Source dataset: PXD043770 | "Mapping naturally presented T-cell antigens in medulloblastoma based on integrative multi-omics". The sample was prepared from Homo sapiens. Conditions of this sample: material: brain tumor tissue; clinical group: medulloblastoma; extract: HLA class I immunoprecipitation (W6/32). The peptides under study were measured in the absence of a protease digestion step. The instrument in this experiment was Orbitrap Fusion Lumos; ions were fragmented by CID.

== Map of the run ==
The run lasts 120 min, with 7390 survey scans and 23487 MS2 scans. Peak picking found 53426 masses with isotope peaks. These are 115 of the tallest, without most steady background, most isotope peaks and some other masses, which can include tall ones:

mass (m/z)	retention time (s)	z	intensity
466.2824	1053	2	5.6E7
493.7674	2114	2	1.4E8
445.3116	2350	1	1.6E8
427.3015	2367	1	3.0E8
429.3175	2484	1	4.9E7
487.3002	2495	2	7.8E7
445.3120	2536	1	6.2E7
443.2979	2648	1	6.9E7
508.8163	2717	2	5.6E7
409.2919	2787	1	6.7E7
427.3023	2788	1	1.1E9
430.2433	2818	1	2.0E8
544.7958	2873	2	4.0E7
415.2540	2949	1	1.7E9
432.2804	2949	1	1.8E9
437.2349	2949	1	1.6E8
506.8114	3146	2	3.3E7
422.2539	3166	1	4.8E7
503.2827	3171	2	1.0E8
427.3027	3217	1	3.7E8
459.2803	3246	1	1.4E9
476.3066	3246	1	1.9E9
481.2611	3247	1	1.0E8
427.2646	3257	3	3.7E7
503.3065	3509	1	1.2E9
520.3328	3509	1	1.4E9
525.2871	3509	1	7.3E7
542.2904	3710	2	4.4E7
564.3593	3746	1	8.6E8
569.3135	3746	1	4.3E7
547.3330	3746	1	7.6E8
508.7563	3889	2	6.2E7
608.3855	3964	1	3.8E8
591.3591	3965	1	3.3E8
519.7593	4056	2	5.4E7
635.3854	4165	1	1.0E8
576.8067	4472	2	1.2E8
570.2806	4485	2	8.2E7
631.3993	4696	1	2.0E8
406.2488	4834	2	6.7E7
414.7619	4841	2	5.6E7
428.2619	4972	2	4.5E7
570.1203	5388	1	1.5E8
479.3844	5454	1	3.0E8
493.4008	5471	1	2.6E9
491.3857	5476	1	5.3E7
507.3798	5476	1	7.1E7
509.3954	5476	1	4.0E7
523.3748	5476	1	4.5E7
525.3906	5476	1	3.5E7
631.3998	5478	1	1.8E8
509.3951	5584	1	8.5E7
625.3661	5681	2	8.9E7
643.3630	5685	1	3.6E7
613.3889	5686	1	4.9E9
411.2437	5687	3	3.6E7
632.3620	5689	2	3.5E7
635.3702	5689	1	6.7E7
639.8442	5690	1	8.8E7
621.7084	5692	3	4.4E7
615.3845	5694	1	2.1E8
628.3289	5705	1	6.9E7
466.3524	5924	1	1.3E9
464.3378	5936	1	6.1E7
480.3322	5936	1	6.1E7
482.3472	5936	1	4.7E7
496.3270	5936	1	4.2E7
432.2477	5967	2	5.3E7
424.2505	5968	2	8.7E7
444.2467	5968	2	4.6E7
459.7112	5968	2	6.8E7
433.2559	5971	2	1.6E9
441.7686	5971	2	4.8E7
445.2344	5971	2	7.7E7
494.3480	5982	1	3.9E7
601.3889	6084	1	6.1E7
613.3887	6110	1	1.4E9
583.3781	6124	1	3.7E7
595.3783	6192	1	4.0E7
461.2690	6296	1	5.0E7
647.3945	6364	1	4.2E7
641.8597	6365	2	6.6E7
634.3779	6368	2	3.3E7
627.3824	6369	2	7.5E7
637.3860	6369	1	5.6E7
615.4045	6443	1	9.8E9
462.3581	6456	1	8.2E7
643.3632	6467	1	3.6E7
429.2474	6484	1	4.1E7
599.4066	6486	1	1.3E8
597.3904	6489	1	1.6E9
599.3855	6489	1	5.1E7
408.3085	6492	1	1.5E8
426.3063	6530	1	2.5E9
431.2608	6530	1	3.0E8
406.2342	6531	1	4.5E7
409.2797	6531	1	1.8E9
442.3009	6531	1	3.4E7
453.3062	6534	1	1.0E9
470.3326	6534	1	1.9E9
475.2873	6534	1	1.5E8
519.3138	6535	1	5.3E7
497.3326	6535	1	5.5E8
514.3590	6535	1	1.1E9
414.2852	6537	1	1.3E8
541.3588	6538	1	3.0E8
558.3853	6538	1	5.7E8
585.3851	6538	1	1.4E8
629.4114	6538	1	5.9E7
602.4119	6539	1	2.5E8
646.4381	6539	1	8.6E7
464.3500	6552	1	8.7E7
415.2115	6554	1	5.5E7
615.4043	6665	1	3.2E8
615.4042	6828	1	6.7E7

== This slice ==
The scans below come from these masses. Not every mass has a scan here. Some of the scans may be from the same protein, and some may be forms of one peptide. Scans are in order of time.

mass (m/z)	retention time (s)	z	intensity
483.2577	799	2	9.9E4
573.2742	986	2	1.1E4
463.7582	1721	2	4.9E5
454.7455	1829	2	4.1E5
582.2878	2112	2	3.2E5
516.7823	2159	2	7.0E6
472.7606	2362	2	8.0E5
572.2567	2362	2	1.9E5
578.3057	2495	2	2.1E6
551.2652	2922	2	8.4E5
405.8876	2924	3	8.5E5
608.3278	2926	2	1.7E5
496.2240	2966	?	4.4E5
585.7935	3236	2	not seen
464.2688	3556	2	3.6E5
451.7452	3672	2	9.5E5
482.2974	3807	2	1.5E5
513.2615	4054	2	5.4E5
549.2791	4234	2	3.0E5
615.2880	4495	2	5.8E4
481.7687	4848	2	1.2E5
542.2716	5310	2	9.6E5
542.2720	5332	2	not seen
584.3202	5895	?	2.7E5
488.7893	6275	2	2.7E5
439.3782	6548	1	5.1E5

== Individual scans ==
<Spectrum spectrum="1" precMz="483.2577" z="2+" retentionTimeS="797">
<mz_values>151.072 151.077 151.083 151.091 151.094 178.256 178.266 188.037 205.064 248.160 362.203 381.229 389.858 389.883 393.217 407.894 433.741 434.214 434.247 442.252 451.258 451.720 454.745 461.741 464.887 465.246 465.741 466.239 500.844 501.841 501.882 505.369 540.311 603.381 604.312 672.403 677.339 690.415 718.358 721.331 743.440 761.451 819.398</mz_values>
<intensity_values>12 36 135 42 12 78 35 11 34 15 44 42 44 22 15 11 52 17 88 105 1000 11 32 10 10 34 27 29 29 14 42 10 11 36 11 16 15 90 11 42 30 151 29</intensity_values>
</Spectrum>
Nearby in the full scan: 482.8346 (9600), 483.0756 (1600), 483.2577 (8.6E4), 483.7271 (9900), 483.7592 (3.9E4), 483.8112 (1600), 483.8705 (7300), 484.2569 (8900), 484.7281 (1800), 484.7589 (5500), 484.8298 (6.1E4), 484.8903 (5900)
Match: GM[Oxidation]ASKINTK
How sure: confident, 99%
Protein: General transcription factor II-I (GTF2I, P78347)
Annotated peaks:
| m/z | ion |
|---|---|
| 451.258 | prec-CH4SO²⁺ |
| 761.451 | y7 |
| 690.415 | y6 |
| 362.203 | y3 |
| 381.229 | y7²⁺ |
| 603.381 | y5 |
| 205.064 | b2 |
| 454.745 | y8²⁺ |
| 743.440 | y7-H2O |
| 819.398 | b8 |
| 672.403 | y6-H2O |
| 248.160 | y2 |
| 718.358 | b7 |
| 604.312 | b6 |
| 540.311 | b6-CH4SO |

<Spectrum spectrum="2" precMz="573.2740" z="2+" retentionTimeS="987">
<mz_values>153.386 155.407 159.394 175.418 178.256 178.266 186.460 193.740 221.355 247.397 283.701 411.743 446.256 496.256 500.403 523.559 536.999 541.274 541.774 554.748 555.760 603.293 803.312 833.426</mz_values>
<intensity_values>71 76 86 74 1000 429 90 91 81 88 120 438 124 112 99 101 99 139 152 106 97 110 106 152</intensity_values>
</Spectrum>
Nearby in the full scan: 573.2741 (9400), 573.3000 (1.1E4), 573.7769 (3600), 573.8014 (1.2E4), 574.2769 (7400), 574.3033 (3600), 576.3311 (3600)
Match: LTKTHHDM[Oxidation]F
How sure: probable, 90%
Protein: Hypoxia-inducible factor 1-alpha (HIF1A, Q16665)
Annotated peaks:
| m/z | ion |
|---|---|
| 541.774 | prec-CH4SO²⁺ M+1 |
| 833.426 | b7 |
| 541.274 | prec-CH4SO²⁺ |
| 803.312 | y6 |

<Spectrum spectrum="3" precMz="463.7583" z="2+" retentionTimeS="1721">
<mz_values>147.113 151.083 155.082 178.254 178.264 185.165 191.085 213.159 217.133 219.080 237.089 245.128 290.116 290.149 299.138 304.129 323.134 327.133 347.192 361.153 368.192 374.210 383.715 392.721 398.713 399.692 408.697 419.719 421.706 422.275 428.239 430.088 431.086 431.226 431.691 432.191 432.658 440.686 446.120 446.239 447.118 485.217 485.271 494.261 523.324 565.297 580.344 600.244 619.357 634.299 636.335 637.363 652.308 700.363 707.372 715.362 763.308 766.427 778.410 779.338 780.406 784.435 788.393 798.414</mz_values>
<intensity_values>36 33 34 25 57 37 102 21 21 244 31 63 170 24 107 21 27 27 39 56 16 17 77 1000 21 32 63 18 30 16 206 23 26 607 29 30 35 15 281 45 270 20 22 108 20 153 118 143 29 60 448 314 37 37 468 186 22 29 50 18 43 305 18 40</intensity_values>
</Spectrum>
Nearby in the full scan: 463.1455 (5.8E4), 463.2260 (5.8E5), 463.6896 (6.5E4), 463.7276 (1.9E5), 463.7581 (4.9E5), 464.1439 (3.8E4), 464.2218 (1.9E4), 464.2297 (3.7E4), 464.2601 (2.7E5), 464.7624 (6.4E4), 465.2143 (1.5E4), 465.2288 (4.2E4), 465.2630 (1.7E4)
Match: AAFGGTFKK
How sure: confident, 99%
Protein: Phospholipid transfer protein (PLTP, P55058)
Annotated peaks:
| m/z | ion |
|---|---|
| 392.721 | y7²⁺ |
| 637.363 | y6 |
| 784.435 | y7 |
| 428.239 | y8²⁺ |
| 580.344 | y5 |
| 383.715 | y7-H2O²⁺ |
| 634.299 | b7-H2O |
| 780.406 | b8 |
| 652.308 | b7 |
| 147.113 | y1 |
| 619.357 | y6-H2O |
| 766.427 | y7-H2O |
| 290.149 | b3 |
| 523.324 | y4 |
| 422.275 | y3 |
Another precursor seems to contribute: M[Oxidation]AAAAFAEK (2+), giving b2 219.080, b3 290.116, y3 347.192, b4 361.153, b5 432.191, y4 494.261, y5 565.297, y6 636.335, y7 707.372, y8 778.410, b8 779.338

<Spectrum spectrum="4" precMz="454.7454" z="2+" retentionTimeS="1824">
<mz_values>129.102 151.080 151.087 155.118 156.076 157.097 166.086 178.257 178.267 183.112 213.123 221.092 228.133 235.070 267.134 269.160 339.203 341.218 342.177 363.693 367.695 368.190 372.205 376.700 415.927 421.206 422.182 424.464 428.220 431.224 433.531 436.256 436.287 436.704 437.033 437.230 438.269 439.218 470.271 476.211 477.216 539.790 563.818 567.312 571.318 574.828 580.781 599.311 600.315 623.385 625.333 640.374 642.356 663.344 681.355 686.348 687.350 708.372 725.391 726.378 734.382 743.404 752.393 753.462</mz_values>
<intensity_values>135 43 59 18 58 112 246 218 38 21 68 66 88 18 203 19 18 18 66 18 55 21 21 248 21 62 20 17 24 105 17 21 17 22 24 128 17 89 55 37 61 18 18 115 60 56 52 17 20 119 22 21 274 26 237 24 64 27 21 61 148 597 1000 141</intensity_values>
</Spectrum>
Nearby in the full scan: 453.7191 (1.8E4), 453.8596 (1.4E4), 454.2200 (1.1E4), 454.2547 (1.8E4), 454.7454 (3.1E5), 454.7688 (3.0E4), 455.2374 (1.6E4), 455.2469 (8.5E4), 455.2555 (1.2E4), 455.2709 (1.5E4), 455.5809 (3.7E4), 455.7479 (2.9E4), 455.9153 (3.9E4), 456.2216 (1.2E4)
Match: GVANKTATF
How sure: confident, 99%
Protein: Filamin-B (FLNB, O75369)
Annotated peaks:
| m/z | ion |
|---|---|
| 752.393 | y7 |
| 743.404 | b8 |
| 642.356 | b7 |
| 376.700 | y7²⁺ |
| 166.086 | y1 |
| 681.355 | y6 |
| 267.134 | y2 |
| 734.382 | y7-H2O |
| 129.102 | a2 |
| 567.312 | y5 |
| 157.097 | b2 |
| 439.218 | y4 |
| 228.133 | b3 |
| 342.177 | b4 |
| 421.206 | y4-H2O |
| 726.378 | b8-NH3 |
| 571.318 | b6 |
| 470.271 | b5 |
| 367.695 | y7-H2O²⁺ |
| 663.344 | y6-H2O |
| 625.333 | b7-NH3 |
| 368.190 | y7-NH3²⁺ |
| 725.391 | b8-H2O |
| 372.205 | b8²⁺ |
| 363.693 | b8-NH3²⁺ |

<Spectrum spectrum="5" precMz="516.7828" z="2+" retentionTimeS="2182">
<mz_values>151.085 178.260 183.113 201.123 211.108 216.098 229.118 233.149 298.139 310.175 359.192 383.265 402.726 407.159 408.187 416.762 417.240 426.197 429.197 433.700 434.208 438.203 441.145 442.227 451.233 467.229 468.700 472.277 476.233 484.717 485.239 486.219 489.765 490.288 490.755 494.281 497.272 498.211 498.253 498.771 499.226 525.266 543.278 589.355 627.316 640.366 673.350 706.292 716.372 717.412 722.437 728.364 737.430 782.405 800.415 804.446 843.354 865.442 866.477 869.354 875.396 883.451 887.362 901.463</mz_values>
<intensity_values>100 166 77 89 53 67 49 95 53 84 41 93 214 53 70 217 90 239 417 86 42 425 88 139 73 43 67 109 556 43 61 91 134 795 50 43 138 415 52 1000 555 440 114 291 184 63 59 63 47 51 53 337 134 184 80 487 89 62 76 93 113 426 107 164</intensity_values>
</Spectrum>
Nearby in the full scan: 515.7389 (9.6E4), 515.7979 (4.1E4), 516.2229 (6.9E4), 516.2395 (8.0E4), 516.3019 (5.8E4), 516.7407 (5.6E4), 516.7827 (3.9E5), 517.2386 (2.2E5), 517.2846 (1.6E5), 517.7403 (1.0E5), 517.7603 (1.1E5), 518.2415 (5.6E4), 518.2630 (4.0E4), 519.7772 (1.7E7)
Match: EVSQVKETL
How sure: confident, 99%
Protein: CAP-Gly domain-containing linker protein 1 (CLIP1, P30622)
Annotated peaks:
| m/z | ion |
|---|---|
| 490.288 | y4 |
| 804.446 | y7 |
| 525.266 | b5-H2O |
| 883.451 | b8-H2O |
| 589.355 | y5 |
| 426.197 | b4-H2O |
| 402.726 | y7²⁺ |
| 782.405 | b7-H2O |
| 901.463 | b8 |
| 442.227 | b8-H2O²⁺ |
| 543.278 | b5 |
| 472.277 | y4-H2O |
| 233.149 | y2 |
| 201.123 | a2 |
| 800.415 | b7 |
| 451.233 | b8²⁺ |
| 298.139 | b3-H2O |
| 211.108 | b2-H2O |
| 717.412 | y6 |
| 229.118 | b2 |
| 359.192 | internal-KET |

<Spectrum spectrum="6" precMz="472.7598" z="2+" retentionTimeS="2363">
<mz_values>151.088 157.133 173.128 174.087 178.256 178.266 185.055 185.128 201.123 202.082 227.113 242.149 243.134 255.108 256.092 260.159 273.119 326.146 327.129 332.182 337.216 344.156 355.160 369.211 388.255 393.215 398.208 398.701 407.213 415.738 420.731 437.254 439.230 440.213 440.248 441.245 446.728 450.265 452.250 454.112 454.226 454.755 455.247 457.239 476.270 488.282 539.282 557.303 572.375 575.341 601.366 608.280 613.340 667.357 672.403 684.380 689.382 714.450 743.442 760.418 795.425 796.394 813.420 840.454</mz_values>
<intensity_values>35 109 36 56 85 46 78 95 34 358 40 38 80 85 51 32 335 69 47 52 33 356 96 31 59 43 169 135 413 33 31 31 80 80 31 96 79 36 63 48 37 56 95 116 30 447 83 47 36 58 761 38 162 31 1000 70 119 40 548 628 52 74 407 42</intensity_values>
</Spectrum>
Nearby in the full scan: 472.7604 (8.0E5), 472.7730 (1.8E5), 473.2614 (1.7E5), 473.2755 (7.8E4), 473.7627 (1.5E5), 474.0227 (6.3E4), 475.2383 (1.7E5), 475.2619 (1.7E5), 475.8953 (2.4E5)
Match: NSAAIRAEI
How sure: confident, 99%
Protein: Arf-GAP with GTPase, ANK repeat and PH domain-containing protein 1 (AGAP1, Q9UPQ3) (or a close relative)
Annotated peaks:
| m/z | ion |
|---|---|
| 672.403 | y6 |
| 601.366 | y5 |
| 743.442 | y7 |
| 488.282 | y4 |
| 407.213 | b8²⁺ |
| 813.420 | b8 |
| 202.082 | b2 |
| 344.156 | b4 |
| 273.119 | b3 |
| 398.208 | b8-H2O²⁺ |
| 613.340 | b6 |
| 398.701 | b8-NH3²⁺ |
| 457.239 | b5 |
| 255.108 | b3-H2O |
| 440.213 | b5-NH3 |
| 243.134 | y2-H2O |
| 439.230 | b5-H2O |
| 185.055 | b2-NH3 |
| 796.394 | b8-NH3 |
| 684.380 | b7 |
| 326.146 | b4-H2O |
| 174.087 | a2 |
| 332.182 | y3 |
| 256.092 | b3-NH3 |
| 327.129 | b4-NH3 |
| 415.738 | y8²⁺ |
| 667.357 | b7-NH3 |
Another precursor seems to contribute: ALANVSIEK (2+), giving b2 185.128, y4 476.270, y5 575.341, y6 689.382, y7 760.418

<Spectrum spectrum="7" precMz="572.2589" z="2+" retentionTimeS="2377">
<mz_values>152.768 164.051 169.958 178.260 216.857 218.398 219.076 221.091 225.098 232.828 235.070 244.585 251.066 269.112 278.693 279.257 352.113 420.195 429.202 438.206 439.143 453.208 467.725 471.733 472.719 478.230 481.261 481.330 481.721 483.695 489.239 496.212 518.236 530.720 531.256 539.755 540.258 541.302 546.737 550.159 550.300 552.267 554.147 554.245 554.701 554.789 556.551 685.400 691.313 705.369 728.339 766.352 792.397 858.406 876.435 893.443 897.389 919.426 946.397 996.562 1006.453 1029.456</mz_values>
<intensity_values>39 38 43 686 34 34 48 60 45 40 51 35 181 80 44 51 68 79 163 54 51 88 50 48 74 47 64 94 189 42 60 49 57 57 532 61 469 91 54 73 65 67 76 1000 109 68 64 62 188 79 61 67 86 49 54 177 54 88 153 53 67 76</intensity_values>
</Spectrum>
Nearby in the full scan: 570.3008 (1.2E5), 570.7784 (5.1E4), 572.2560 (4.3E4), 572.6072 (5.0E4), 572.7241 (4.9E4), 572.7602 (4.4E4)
Match: HSLDM[Oxidation]KFSY
How sure: likely, 80%
Protein: Hypoxia-inducible factor 1-alpha (HIF1A, Q16665), if the peptide is right
Annotated peaks:
| m/z | ion |
|---|---|
| 540.258 | prec-CH4SO²⁺ |
| 481.721 | b8²⁺ |
| 691.313 | y5 |
| 429.202 | b7-H2O²⁺ |
| 453.208 | b4 |
| 919.426 | y7 |
| 269.112 | y2 |
| 472.719 | b8-H2O²⁺ |
| 1006.453 | y8 |
| 728.339 | b6 |
| 438.206 | b7²⁺ |
| 225.098 | b2 |

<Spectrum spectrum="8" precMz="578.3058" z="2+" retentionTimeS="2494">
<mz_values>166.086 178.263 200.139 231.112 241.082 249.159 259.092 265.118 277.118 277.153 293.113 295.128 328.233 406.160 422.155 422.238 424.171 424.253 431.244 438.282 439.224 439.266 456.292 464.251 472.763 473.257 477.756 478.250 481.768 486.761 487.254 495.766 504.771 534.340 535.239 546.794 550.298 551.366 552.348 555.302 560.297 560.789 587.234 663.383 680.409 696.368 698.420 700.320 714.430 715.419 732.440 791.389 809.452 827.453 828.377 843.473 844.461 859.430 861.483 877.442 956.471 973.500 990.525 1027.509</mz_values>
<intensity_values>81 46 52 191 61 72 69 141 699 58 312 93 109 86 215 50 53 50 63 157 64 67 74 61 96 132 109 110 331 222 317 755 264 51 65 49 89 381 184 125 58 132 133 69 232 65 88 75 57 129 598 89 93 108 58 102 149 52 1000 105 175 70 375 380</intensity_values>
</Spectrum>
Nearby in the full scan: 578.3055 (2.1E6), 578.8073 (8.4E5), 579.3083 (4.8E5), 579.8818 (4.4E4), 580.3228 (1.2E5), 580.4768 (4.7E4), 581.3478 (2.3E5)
Match: KAKQIYEEF
How sure: confident, 99%
Protein: Regulator of G-protein signaling 5 (RGS5, O15539)
Annotated peaks:
| m/z | ion |
|---|---|
| 861.483 | b7 |
| 495.766 | b8²⁺ |
| 277.118 | y2-H2O |
| 732.440 | b6 |
| 551.366 | b5-H2O |
| 1027.509 | y8 |
| 990.525 | b8 |
| 487.254 | b8-NH3²⁺ |
| 293.113 | internal-YE |
| 486.761 | b8-H2O²⁺ |
| 422.155 | internal-YEE |
| 552.348 | b5-NH3 |
| 956.471 | y7 |
| 438.282 | b4-H2O |
| 844.461 | b7-NH3 |
| 265.118 | internal-YE-CO |
| 587.234 | y4 |
| 715.419 | b6-NH3 |
| 328.233 | b3 |
| 843.473 | b7-H2O |
| 295.128 | y2 |
| 406.160 | y3-H2O |
| 166.086 | y1 |
| 700.320 | y5 |
| 456.292 | b4 |
| 249.159 | internal-IY-CO |
| 973.500 | b8-NH3 |
| 259.092 | internal-EE |
| 439.266 | b4-NH3 |
| 535.239 | internal-IYEE |
| 431.244 | b7²⁺ |
| 241.082 | internal-EE-H2O |
| 277.153 | internal-IY |
| 828.377 | y6 |
| 714.430 | b6-H2O |
| 424.171 | y3 |
| 200.139 | b2 |
| 422.238 | b7-H2O²⁺ |

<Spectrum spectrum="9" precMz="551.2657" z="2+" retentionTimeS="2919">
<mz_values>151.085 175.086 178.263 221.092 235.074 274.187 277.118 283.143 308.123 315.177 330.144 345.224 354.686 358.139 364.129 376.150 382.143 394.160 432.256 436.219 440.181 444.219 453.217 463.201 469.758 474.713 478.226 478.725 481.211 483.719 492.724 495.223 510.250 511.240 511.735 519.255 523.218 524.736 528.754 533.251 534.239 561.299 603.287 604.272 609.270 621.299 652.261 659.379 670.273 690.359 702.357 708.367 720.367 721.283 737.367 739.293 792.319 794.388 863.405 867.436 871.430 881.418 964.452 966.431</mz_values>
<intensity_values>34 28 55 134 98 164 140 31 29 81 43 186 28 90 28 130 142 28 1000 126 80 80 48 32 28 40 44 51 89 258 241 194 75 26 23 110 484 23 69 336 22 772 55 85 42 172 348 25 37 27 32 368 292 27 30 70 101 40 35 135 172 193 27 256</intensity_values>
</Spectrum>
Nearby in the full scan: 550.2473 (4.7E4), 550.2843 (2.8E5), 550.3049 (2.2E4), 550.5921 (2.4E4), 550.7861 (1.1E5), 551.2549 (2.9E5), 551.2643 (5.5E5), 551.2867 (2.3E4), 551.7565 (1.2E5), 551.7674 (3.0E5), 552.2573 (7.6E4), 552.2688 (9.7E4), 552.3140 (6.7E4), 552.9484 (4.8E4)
Match: ETYFESARV
How sure: confident, 99%
Protein: Cobalamin trafficking protein CblD (MMADHC, Q9H3L0)
Annotated peaks:
| m/z | ion |
|---|---|
| 432.256 | y4 |
| 561.299 | y5 |
| 523.218 | b4-H2O |
| 708.367 | y6 |
| 652.261 | b5-H2O |
| 483.719 | b8-H2O²⁺ |
| 966.431 | b8-H2O |
| 492.724 | b8²⁺ |
| 345.224 | y3 |
| 871.430 | y7 |
| 274.187 | y2 |
| 277.118 | internal-FE |
| 376.150 | b3-H2O |
| 436.219 | y7²⁺ |
| 315.177 | internal-SAR |
| 440.181 | internal-YFE |
| 444.219 | internal-ESAR |
| 739.293 | b6-H2O |
| 478.725 | y8-NH3²⁺ M+1 |
| 478.226 | y8-NH3²⁺ |
| 670.273 | b5 |
| 354.686 | y6²⁺ |
| 394.160 | b3 |
| 690.359 | y6-H2O |

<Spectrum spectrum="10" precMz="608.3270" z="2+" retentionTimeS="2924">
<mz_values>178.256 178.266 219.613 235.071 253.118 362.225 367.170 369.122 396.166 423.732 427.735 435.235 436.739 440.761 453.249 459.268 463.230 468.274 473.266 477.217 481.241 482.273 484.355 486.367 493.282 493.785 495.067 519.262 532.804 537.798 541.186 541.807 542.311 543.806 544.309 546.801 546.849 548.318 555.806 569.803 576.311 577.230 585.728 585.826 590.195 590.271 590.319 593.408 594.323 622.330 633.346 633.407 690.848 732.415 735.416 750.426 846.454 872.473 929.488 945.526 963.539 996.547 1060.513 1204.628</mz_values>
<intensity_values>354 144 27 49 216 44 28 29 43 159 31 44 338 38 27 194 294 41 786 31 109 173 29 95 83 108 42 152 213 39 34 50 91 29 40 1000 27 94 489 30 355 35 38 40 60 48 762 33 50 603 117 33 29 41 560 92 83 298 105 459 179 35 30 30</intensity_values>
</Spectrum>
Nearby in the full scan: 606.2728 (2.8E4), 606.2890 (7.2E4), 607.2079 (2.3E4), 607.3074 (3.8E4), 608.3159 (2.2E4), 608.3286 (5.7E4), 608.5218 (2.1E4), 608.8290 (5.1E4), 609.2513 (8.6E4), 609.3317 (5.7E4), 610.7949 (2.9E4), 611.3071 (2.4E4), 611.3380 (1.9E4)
Match: ETIHIRGGVFS
How sure: confident, 99%
Protein: Nucleoporin p54 (NUP54, Q7Z3B4)
Annotated peaks:
| m/z | ion |
|---|---|
| 546.801 | b10-H2O²⁺ |
| 473.266 | b9-H2O²⁺ |
| 622.330 | y6 |
| 735.416 | y7 |
| 555.806 | b10²⁺ |
| 945.526 | b9-H2O |
| 576.311 | b5-H2O |
| 436.739 | y8²⁺ |
| 872.473 | y8 |
| 463.230 | b4-H2O |
| 253.118 | y2 |
| 963.539 | b9 |
| 482.273 | b9²⁺ |
| 423.732 | b8-H2O²⁺ |
| 481.241 | b4 |
| 750.426 | b6 |
| 493.282 | y9²⁺ |
| 846.454 | b8-H2O |
| 594.323 | b5 |
| 732.415 | b6-H2O |
| 427.735 | y8-H2O²⁺ |
| 543.806 | y10²⁺ |

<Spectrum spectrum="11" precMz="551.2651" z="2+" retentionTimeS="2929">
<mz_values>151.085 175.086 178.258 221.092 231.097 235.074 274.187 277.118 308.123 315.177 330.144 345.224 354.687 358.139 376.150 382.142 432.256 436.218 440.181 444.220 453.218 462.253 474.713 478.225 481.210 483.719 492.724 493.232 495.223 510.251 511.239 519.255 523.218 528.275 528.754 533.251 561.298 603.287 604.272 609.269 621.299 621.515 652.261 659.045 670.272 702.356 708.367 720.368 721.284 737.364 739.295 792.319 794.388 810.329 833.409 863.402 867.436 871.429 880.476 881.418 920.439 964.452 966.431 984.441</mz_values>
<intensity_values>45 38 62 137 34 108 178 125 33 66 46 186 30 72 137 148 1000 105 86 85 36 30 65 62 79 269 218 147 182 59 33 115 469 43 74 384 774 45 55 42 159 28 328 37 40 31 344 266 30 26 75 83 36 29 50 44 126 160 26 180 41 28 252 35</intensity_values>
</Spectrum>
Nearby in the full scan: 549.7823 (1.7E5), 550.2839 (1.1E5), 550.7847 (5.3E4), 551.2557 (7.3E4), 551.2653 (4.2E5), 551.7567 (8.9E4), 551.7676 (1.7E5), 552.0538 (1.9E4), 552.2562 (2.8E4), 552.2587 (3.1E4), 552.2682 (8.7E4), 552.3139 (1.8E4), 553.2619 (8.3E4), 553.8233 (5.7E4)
The same precursor as scan 9 and at about the same time. Recurring here: scan 9's y2, y3, y4, y5, y6, y6²⁺, y7 and y7²⁺.
Match: ETYFESARV
How sure: confident, 99%
Protein: Cobalamin trafficking protein CblD (MMADHC, Q9H3L0)
Annotated peaks:
| m/z | ion |
|---|---|
| 432.256 | y4 |
| 561.298 | y5 |
| 523.218 | b4-H2O |
| 708.367 | y6 |
| 652.261 | b5-H2O |
| 483.719 | b8-H2O²⁺ |
| 966.431 | b8-H2O |
| 492.724 | b8²⁺ |
| 345.224 | y3 |
| 274.187 | y2 |
| 871.429 | y7 |
| 376.150 | b3-H2O |
| 277.118 | internal-FE |
| 436.218 | y7²⁺ |
| 440.181 | internal-YFE |
| 444.220 | internal-ESAR |
| 739.295 | b6-H2O |
| 315.177 | internal-SAR |
| 478.225 | y8-NH3²⁺ |
| 670.272 | b5 |
| 984.441 | b8 |
| 231.097 | b2 |
| 354.687 | y6²⁺ |
| 810.329 | b7-H2O |

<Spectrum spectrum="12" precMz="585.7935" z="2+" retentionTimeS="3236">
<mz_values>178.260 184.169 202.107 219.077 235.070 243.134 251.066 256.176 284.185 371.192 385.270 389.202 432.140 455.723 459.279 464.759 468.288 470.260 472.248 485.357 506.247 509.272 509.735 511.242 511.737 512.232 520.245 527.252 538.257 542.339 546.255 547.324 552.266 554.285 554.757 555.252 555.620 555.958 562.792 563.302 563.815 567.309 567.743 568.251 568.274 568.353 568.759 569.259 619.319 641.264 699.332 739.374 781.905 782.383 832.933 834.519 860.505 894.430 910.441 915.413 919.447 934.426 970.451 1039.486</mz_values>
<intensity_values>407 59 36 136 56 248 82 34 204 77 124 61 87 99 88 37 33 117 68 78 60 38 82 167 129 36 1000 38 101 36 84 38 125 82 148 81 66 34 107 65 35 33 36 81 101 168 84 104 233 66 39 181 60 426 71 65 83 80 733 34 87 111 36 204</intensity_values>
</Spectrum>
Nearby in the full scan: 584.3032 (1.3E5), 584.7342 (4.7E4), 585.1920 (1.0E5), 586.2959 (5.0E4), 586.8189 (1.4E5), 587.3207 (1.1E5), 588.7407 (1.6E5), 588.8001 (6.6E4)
Match: VRSEFYQEL
How sure: confident, 99%
Protein: Regulator of G-protein signaling 5 (RGS5, O15539)
Annotated peaks:
| m/z | ion |
|---|---|
| 520.245 | b8²⁺ |
| 910.441 | b7 |
| 782.383 | b6 |
| 243.134 | y2-H2O |
| 619.319 | b5 |
| 1039.486 | b8 |
| 511.242 | b8-H2O²⁺ |
| 511.737 | b8-NH3²⁺ |
| 552.266 | y4 |
| 455.723 | b7²⁺ |
| 371.192 | y3-H2O |
| 472.248 | b4 |
| 389.202 | y3 |
| 699.332 | y5 |
| 527.252 | y8-H2O²⁺ |
| 915.413 | y7 |
| 256.176 | b2 |

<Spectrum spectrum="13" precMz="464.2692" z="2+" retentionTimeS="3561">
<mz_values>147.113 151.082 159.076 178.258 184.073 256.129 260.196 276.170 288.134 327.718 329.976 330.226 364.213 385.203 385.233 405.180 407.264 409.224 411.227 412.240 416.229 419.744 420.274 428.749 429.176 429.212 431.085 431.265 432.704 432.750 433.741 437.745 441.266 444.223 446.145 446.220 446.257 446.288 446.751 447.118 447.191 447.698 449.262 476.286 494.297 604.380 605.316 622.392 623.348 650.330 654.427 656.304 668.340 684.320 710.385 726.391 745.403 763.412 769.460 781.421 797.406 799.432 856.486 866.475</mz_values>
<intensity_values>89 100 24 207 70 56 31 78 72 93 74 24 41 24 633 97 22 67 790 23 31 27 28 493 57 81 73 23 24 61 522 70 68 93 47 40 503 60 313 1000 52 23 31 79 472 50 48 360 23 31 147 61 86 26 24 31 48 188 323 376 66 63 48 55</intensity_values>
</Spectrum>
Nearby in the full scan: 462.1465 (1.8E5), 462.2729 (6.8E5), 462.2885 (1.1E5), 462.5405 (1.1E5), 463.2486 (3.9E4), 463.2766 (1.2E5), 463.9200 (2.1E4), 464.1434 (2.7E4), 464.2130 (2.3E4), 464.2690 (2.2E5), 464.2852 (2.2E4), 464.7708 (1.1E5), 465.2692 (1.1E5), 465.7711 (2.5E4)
Match: ASFKSFLK
How sure: confident, 99%
Protein: Regulator of G-protein signaling 5 (RGS5, O15539)
Annotated peaks:
| m/z | ion |
|---|---|
| 385.233 | y6²⁺ |
| 428.749 | y7²⁺ |
| 494.297 | y4 |
| 781.421 | b7 |
| 622.392 | y5 |
| 769.460 | y6 |
| 763.412 | b7-H2O |
| 147.113 | y1 |
| 668.340 | b6 |
| 476.286 | y4-H2O |
| 288.134 | b3-H2O |
| 604.380 | y5-H2O |
| 856.486 | y7 |
| 650.330 | b6-H2O |
| 416.229 | b4-H2O |
| 260.196 | y2 |
| 419.744 | y7-H2O²⁺ |
| 159.076 | b2 |
| 407.264 | y3 |

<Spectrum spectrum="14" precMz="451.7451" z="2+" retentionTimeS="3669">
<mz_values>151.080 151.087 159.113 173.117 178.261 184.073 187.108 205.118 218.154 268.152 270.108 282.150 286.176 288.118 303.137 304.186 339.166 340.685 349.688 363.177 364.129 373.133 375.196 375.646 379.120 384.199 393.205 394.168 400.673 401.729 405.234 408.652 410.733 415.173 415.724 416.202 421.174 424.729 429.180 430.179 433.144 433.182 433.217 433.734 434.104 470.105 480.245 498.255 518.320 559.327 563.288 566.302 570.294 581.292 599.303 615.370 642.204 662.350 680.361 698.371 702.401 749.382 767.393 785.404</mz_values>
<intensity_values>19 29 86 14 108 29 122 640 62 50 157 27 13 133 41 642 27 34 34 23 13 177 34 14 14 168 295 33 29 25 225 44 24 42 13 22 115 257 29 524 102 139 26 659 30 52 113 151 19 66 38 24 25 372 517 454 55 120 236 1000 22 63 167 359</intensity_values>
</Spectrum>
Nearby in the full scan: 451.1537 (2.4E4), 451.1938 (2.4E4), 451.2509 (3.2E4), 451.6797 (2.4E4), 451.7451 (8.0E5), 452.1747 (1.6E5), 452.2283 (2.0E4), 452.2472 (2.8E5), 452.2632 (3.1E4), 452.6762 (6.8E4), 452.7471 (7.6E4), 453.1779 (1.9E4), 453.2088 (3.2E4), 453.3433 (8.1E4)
Match: EASPLTVSV
How sure: confident, 99%
Protein: V-type proton ATPase subunit d 1 (ATP6V0D1, P61421)
Annotated peaks:
| m/z | ion |
|---|---|
| 698.371 | b7 |
| 304.186 | y3 |
| 205.118 | y2 |
| 599.303 | b6 |
| 615.370 | y6 |
| 581.292 | b6-H2O |
| 785.404 | b8 |
| 680.361 | b7-H2O |
| 405.234 | y4 |
| 767.393 | b8-H2O |
| 270.108 | b3-H2O |
| 498.255 | b5 |
| 288.118 | b3 |
| 187.108 | y2-H2O |
| 480.245 | b5-H2O |
| 702.401 | y7 |
| 518.320 | y5 |
| 286.176 | y3-H2O |

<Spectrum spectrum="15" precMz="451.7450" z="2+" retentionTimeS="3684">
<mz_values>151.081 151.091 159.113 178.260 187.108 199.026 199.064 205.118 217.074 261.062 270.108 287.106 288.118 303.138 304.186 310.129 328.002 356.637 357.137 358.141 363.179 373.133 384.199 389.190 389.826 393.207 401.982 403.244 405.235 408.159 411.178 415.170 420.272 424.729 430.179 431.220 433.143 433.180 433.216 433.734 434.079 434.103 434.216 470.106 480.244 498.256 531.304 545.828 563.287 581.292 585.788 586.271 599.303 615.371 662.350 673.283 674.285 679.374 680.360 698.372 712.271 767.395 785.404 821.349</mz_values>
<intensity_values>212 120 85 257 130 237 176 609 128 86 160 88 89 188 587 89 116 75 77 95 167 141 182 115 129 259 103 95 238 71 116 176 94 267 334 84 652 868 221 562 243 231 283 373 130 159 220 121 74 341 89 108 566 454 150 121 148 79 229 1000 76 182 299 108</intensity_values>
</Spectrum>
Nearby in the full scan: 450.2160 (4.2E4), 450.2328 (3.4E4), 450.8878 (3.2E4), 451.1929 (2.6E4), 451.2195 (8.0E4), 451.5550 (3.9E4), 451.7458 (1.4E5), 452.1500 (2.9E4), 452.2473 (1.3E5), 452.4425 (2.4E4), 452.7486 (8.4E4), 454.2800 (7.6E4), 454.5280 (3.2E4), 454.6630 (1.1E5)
The same precursor as scan 14 and at about the same time. Recurring here: that scan's b5, b6, b7, b8, y2, y3, y4 and y6.
Match: EASPLTVSV
How sure: confident, 99%
Protein: V-type proton ATPase subunit d 1 (ATP6V0D1, P61421)
Annotated peaks:
| m/z | ion |
|---|---|
| 698.372 | b7 |
| 205.118 | y2 |
| 304.186 | y3 |
| 599.303 | b6 |
| 615.371 | y6 |
| 581.292 | b6-H2O |
| 785.404 | b8 |
| 405.235 | y4 |
| 680.360 | b7-H2O |
| 767.395 | b8-H2O |
| 270.108 | b3-H2O |
| 498.256 | b5 |
| 187.108 | y2-H2O |
| 480.244 | b5-H2O |
| 288.118 | b3 |

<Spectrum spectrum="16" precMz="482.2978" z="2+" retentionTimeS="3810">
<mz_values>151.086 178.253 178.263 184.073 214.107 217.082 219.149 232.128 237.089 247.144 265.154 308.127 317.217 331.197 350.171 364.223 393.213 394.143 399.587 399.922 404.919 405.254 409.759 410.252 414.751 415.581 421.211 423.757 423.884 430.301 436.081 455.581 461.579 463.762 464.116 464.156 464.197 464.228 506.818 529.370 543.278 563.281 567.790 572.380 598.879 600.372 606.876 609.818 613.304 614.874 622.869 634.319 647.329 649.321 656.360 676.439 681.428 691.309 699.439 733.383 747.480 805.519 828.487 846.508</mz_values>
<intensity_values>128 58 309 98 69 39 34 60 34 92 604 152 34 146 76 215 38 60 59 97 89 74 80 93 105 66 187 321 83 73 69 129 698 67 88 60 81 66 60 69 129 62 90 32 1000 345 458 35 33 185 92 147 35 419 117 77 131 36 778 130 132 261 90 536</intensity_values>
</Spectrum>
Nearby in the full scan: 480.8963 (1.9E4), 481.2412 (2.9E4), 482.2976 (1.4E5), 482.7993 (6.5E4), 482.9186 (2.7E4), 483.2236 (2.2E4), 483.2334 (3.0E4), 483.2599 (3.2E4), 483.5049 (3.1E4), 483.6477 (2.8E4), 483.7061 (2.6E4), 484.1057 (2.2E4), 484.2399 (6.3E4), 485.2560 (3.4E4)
Match: SASKIIVFV
How sure: confident, 99%
Protein: ATP-binding cassette sub-family C member 4 (ABCC4, O15439)
Annotated peaks:
| m/z | ion |
|---|---|
| 699.439 | b7 |
| 265.154 | y2 |
| 846.508 | b8 |
| 600.372 | b6 |
| 423.757 | b8²⁺ |
| 805.519 | y7 |
| 364.223 | y3 |
| 681.428 | b7-H2O |
| 414.751 | b8-H2O²⁺ |
| 247.144 | y2-H2O |
| 572.380 | a6 |

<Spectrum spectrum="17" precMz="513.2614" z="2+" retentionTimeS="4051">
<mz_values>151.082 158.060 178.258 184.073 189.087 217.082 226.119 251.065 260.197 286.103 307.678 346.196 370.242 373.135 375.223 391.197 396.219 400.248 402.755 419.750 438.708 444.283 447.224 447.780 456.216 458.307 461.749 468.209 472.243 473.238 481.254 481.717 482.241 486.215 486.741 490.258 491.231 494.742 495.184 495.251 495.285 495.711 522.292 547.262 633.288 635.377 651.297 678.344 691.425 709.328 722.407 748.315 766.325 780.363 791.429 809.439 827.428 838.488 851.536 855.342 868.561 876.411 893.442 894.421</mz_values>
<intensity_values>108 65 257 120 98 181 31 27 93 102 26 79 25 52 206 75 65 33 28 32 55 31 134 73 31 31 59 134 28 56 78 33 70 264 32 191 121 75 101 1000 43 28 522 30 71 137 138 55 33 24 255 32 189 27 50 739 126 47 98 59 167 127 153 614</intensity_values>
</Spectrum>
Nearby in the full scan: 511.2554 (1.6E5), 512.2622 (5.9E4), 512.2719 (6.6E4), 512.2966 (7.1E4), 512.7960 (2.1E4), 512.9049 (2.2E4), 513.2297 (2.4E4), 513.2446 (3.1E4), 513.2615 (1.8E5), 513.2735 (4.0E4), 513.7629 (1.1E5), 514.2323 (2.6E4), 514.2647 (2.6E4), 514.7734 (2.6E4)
Match: DTSSLFDKL
How sure: confident, 99%
Protein: Hypoxia-inducible factor 1-alpha (HIF1A, Q16665)
Annotated peaks:
| m/z | ion |
|---|---|
| 809.439 | y7 |
| 894.421 | b8 |
| 522.292 | y4 |
| 486.215 | b5-H2O |
| 722.407 | y6 |
| 375.223 | y3 |
| 766.325 | b7 |
| 217.082 | b2 |
| 651.297 | b6 |
| 635.377 | y5 |
| 876.411 | b8-H2O |
| 286.103 | b3-H2O |
| 189.087 | a2 |
| 260.197 | y2 |
| 391.197 | internal-FDK |
| 633.288 | b6-H2O |
| 396.219 | y7-H2O²⁺ |
| 438.708 | b8-H2O²⁺ |
| 373.135 | b4-H2O |
| 791.429 | y7-H2O |
| 748.315 | b7-H2O |

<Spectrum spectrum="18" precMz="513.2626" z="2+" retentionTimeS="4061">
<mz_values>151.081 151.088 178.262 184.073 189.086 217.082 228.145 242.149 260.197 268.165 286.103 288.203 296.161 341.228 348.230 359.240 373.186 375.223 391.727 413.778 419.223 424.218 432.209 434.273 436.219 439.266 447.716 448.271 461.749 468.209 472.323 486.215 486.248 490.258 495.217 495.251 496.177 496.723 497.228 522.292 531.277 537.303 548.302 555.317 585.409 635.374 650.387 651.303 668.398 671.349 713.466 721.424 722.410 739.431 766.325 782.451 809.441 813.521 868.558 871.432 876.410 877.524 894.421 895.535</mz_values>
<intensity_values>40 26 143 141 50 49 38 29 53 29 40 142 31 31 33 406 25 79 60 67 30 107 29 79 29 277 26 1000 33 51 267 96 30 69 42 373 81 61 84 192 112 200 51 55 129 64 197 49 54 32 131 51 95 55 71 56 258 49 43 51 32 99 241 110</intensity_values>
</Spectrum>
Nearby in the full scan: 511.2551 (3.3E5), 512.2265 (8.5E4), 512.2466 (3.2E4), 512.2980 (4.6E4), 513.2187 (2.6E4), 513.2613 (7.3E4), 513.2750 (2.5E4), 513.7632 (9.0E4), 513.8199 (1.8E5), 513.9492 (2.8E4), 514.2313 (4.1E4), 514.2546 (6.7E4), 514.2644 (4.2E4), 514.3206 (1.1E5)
Same precursor as scan 17 and at about the same time. Shared peaks include that scan's b7, b8, y2, y3, y4, y5, y6 and y7.
Match: DTSSLFDKL
How sure: confident, 99%
Protein: Hypoxia-inducible factor 1-alpha (HIF1A, Q16665)
Annotated peaks:
| m/z | ion |
|---|---|
| 809.441 | y7 |
| 894.421 | b8 |
| 522.292 | y4 |
| 486.215 | b5-H2O |
| 722.410 | y6 |
| 375.223 | y3 |
| 766.325 | b7 |
| 635.374 | y5 |
| 260.197 | y2 |
| 189.086 | a2 |
| 651.303 | b6 |
| 217.082 | b2 |
| 286.103 | b3-H2O |
| 876.410 | b8-H2O |
| 447.716 | b8²⁺ |
Another precursor seems to contribute: EAIQLIARI (2+), giving y2 288.203, y3 359.240, y4 472.323, b5 555.317, y5 585.409, b6 668.398, y6 713.466, b7 739.431, b8 895.535

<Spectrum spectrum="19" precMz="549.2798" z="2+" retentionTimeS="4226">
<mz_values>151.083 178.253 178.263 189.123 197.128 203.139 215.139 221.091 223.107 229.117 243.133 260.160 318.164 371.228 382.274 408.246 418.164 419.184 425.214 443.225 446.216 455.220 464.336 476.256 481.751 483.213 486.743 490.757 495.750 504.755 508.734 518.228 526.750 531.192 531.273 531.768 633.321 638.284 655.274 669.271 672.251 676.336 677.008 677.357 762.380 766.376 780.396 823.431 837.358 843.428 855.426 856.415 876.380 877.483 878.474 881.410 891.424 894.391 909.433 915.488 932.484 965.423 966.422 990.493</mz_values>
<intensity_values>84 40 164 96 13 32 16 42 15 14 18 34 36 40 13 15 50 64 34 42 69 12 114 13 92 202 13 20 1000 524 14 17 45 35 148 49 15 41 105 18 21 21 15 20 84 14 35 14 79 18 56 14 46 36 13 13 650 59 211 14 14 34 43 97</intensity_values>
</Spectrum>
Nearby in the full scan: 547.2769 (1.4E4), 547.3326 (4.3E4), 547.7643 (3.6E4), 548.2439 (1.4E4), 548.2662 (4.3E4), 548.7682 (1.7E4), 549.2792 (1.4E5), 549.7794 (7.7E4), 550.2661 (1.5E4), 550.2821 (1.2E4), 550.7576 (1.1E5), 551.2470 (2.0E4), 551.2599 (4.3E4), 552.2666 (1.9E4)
Match: EIKDFFEVA
How sure: confident, 99%
Protein: Exocyst complex component 1 (EXOC1, Q9NV70)
Annotated peaks:
| m/z | ion |
|---|---|
| 495.750 | b8-H2O²⁺ |
| 891.424 | b7-H2O |
| 504.755 | b8²⁺ |
| 909.433 | b7 |
| 990.493 | b8-H2O |
| 189.123 | y2 |
| 762.380 | b6-H2O |
| 446.216 | b7-H2O²⁺ |
| 855.426 | y7 |
| 371.228 | b3 |
| 318.164 | y3 |
| 780.396 | b6 |
| 243.133 | b2 |
| 215.139 | a2 |
| 633.321 | b5 |
| 229.117 | internal-EV |
| 455.220 | b7²⁺ |

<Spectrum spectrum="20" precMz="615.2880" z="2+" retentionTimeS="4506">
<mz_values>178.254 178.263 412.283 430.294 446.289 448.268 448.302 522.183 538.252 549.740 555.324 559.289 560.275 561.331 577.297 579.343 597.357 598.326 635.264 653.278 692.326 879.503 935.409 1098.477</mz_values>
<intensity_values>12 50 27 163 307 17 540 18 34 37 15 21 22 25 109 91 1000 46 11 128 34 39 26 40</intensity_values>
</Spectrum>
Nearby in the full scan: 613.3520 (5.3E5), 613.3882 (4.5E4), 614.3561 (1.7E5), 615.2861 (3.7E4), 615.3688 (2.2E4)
Match: TTFNIDDQYL
How sure: probable, 90%
Protein: Neutral alpha-glucosidase AB (GANAB, Q14697)
Annotated peaks:
| m/z | ion |
|---|---|
| 653.278 | y5 |
| 577.297 | b5 |
| 1098.477 | b9 |
| 538.252 | y4 |
| 692.326 | b6 |
| 935.409 | b8 |
| 560.275 | b5-NH3 |
| 559.289 | b5-H2O |
| 635.264 | y5-H2O |

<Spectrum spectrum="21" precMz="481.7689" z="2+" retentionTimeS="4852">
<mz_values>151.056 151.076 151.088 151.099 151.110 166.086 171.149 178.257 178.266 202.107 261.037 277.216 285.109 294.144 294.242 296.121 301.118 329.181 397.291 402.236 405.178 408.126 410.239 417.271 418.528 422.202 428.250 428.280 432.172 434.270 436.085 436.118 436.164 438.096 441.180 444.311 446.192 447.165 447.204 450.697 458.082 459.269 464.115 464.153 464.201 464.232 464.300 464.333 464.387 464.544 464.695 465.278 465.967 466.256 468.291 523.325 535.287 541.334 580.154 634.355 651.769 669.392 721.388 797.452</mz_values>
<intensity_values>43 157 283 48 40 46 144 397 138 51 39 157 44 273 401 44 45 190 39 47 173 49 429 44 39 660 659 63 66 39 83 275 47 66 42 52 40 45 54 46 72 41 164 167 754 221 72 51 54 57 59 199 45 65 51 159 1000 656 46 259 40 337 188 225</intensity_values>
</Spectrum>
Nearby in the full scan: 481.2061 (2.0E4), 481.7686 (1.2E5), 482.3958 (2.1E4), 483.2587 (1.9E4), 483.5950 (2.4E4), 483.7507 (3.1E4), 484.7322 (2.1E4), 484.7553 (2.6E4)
Match: GALSVLQQF
How sure: confident, 99%
Protein: Heterogeneous nuclear ribonucleoprotein R (HNRNPR, O43390)
Annotated peaks:
| m/z | ion |
|---|---|
| 535.287 | y4 |
| 422.202 | y3 |
| 428.250 | b5 |
| 541.334 | b6 |
| 410.239 | b5-H2O |
| 669.392 | b7 |
| 294.144 | y2 |
| 634.355 | y5 |
| 797.452 | b8 |
| 329.181 | b4 |
| 721.388 | y6 |
| 405.178 | y3-NH3 |
| 523.325 | b6-H2O |
| 166.086 | y1 |

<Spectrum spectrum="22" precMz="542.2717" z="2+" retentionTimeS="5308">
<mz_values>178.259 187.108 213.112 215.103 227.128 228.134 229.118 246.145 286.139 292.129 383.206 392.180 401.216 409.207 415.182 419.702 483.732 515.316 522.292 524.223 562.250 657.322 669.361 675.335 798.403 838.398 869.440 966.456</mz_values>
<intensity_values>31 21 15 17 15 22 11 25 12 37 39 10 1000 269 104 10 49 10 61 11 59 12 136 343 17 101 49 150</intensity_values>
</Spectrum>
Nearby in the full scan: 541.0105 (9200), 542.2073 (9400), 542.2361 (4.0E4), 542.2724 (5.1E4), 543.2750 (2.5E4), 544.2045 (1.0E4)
Match: DVAEFLYQV
How sure: confident, 99%
Protein: Signal recognition particle receptor subunit beta (SRPRB, Q9Y5M8)
Annotated peaks:
| m/z | ion |
|---|---|
| 675.335 | b6 |
| 409.207 | y3 |
| 966.456 | b8 |
| 669.361 | y5 |
| 415.182 | b4 |
| 838.398 | b7 |
| 522.292 | y4 |
| 562.250 | b5 |
| 869.440 | y7 |
| 292.129 | internal-YQ |
| 246.145 | y2 |
| 228.134 | y2-H2O |
| 187.108 | a2 |
| 215.103 | b2 |
| 798.403 | y6 |
| 286.139 | b3 |
| 657.322 | b6-H2O |
| 229.118 | y2-NH3 |
| 392.180 | y3-NH3 |

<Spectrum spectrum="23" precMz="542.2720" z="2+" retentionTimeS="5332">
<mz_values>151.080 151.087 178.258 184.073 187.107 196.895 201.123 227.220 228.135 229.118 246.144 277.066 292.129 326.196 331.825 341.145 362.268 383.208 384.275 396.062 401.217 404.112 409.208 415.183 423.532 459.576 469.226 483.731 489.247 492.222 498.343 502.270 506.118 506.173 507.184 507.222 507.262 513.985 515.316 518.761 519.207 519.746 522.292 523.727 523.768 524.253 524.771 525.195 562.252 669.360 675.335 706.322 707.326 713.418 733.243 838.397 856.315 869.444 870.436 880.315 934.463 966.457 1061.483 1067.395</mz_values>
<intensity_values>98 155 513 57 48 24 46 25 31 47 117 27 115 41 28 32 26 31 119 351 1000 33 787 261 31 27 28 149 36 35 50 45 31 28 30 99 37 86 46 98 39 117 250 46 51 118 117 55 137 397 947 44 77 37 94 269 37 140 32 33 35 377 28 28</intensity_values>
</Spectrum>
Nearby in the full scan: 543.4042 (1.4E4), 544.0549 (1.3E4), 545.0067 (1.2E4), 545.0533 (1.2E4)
Same precursor as scan 22 and at about the same time. Recurring here: scan 22's b6, b7, b8, y2, y3, y4, y5 and y7.
Match: DVAEFLYQV
How sure: confident, 99%
Protein: Signal recognition particle receptor subunit beta (SRPRB, Q9Y5M8)
Annotated peaks:
| m/z | ion |
|---|---|
| 675.335 | b6 |
| 409.208 | y3 |
| 669.360 | y5 |
| 966.457 | b8 |
| 838.397 | b7 |
| 415.183 | b4 |
| 522.292 | y4 |
| 869.444 | y7 |
| 562.252 | b5 |
| 246.144 | y2 |
| 292.129 | internal-YQ |
| 187.107 | a2 |
| 229.118 | y2-NH3 |
| 228.135 | y2-H2O |

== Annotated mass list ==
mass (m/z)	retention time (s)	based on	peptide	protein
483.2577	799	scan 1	GM[Oxidation]ASKINTK	GTF2I
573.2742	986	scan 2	LTKTHHDM[Oxidation]F	HIF1A
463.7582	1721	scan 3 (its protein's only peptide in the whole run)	AAFGGTFKK	PLTP (rests on one peptide)
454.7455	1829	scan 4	GVANKTATF	FLNB
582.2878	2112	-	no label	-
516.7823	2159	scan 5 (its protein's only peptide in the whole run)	EVSQVKETL	CLIP1 (rests on one peptide)
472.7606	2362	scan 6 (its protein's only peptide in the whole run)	NSAAIRAEI	AGAP1 (or a close relative) (rests on one peptide)
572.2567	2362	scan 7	HSLDM[Oxidation]KFSY (uncertain)	HIF1A, if the peptide is right
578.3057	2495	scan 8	KAKQIYEEF	RGS5
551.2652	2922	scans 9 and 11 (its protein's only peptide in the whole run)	ETYFESARV	MMADHC (rests on one peptide)
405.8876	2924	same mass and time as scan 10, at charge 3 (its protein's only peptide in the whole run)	ETIHIRGGVFS	NUP54 (rests on one peptide)
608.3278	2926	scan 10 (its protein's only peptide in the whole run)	ETIHIRGGVFS	NUP54 (rests on one peptide)
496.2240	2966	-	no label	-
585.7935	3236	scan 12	VRSEFYQEL	RGS5
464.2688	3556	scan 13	ASFKSFLK	RGS5
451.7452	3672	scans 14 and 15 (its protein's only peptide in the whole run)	EASPLTVSV	ATP6V0D1 (rests on one peptide)
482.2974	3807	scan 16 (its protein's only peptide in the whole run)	SASKIIVFV	ABCC4 (rests on one peptide)
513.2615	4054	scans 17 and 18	DTSSLFDKL	HIF1A
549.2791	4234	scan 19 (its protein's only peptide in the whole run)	EIKDFFEVA	EXOC1 (rests on one peptide)
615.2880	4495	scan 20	TTFNIDDQYL	GANAB
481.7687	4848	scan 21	GALSVLQQF	HNRNPR
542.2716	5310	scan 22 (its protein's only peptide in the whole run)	DVAEFLYQV	SRPRB (rests on one peptide)
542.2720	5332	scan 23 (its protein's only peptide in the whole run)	DVAEFLYQV	SRPRB (rests on one peptide)
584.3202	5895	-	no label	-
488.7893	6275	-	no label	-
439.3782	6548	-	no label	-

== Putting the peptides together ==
- Scans 2, 17 and 18: 2 peptides of Hypoxia-inducible factor 1-alpha (HIF1A, Q16665). These scans cover residues 287-295 and 382-390 of its 826 residues. Scan 7 may belong here too.
- Scans 8, 12 and 13: 3 peptides of Regulator of G-protein signaling 5 (RGS5, O15539). These scans cover residues 76-83, 112-120 and 171-179 of its 181 residues.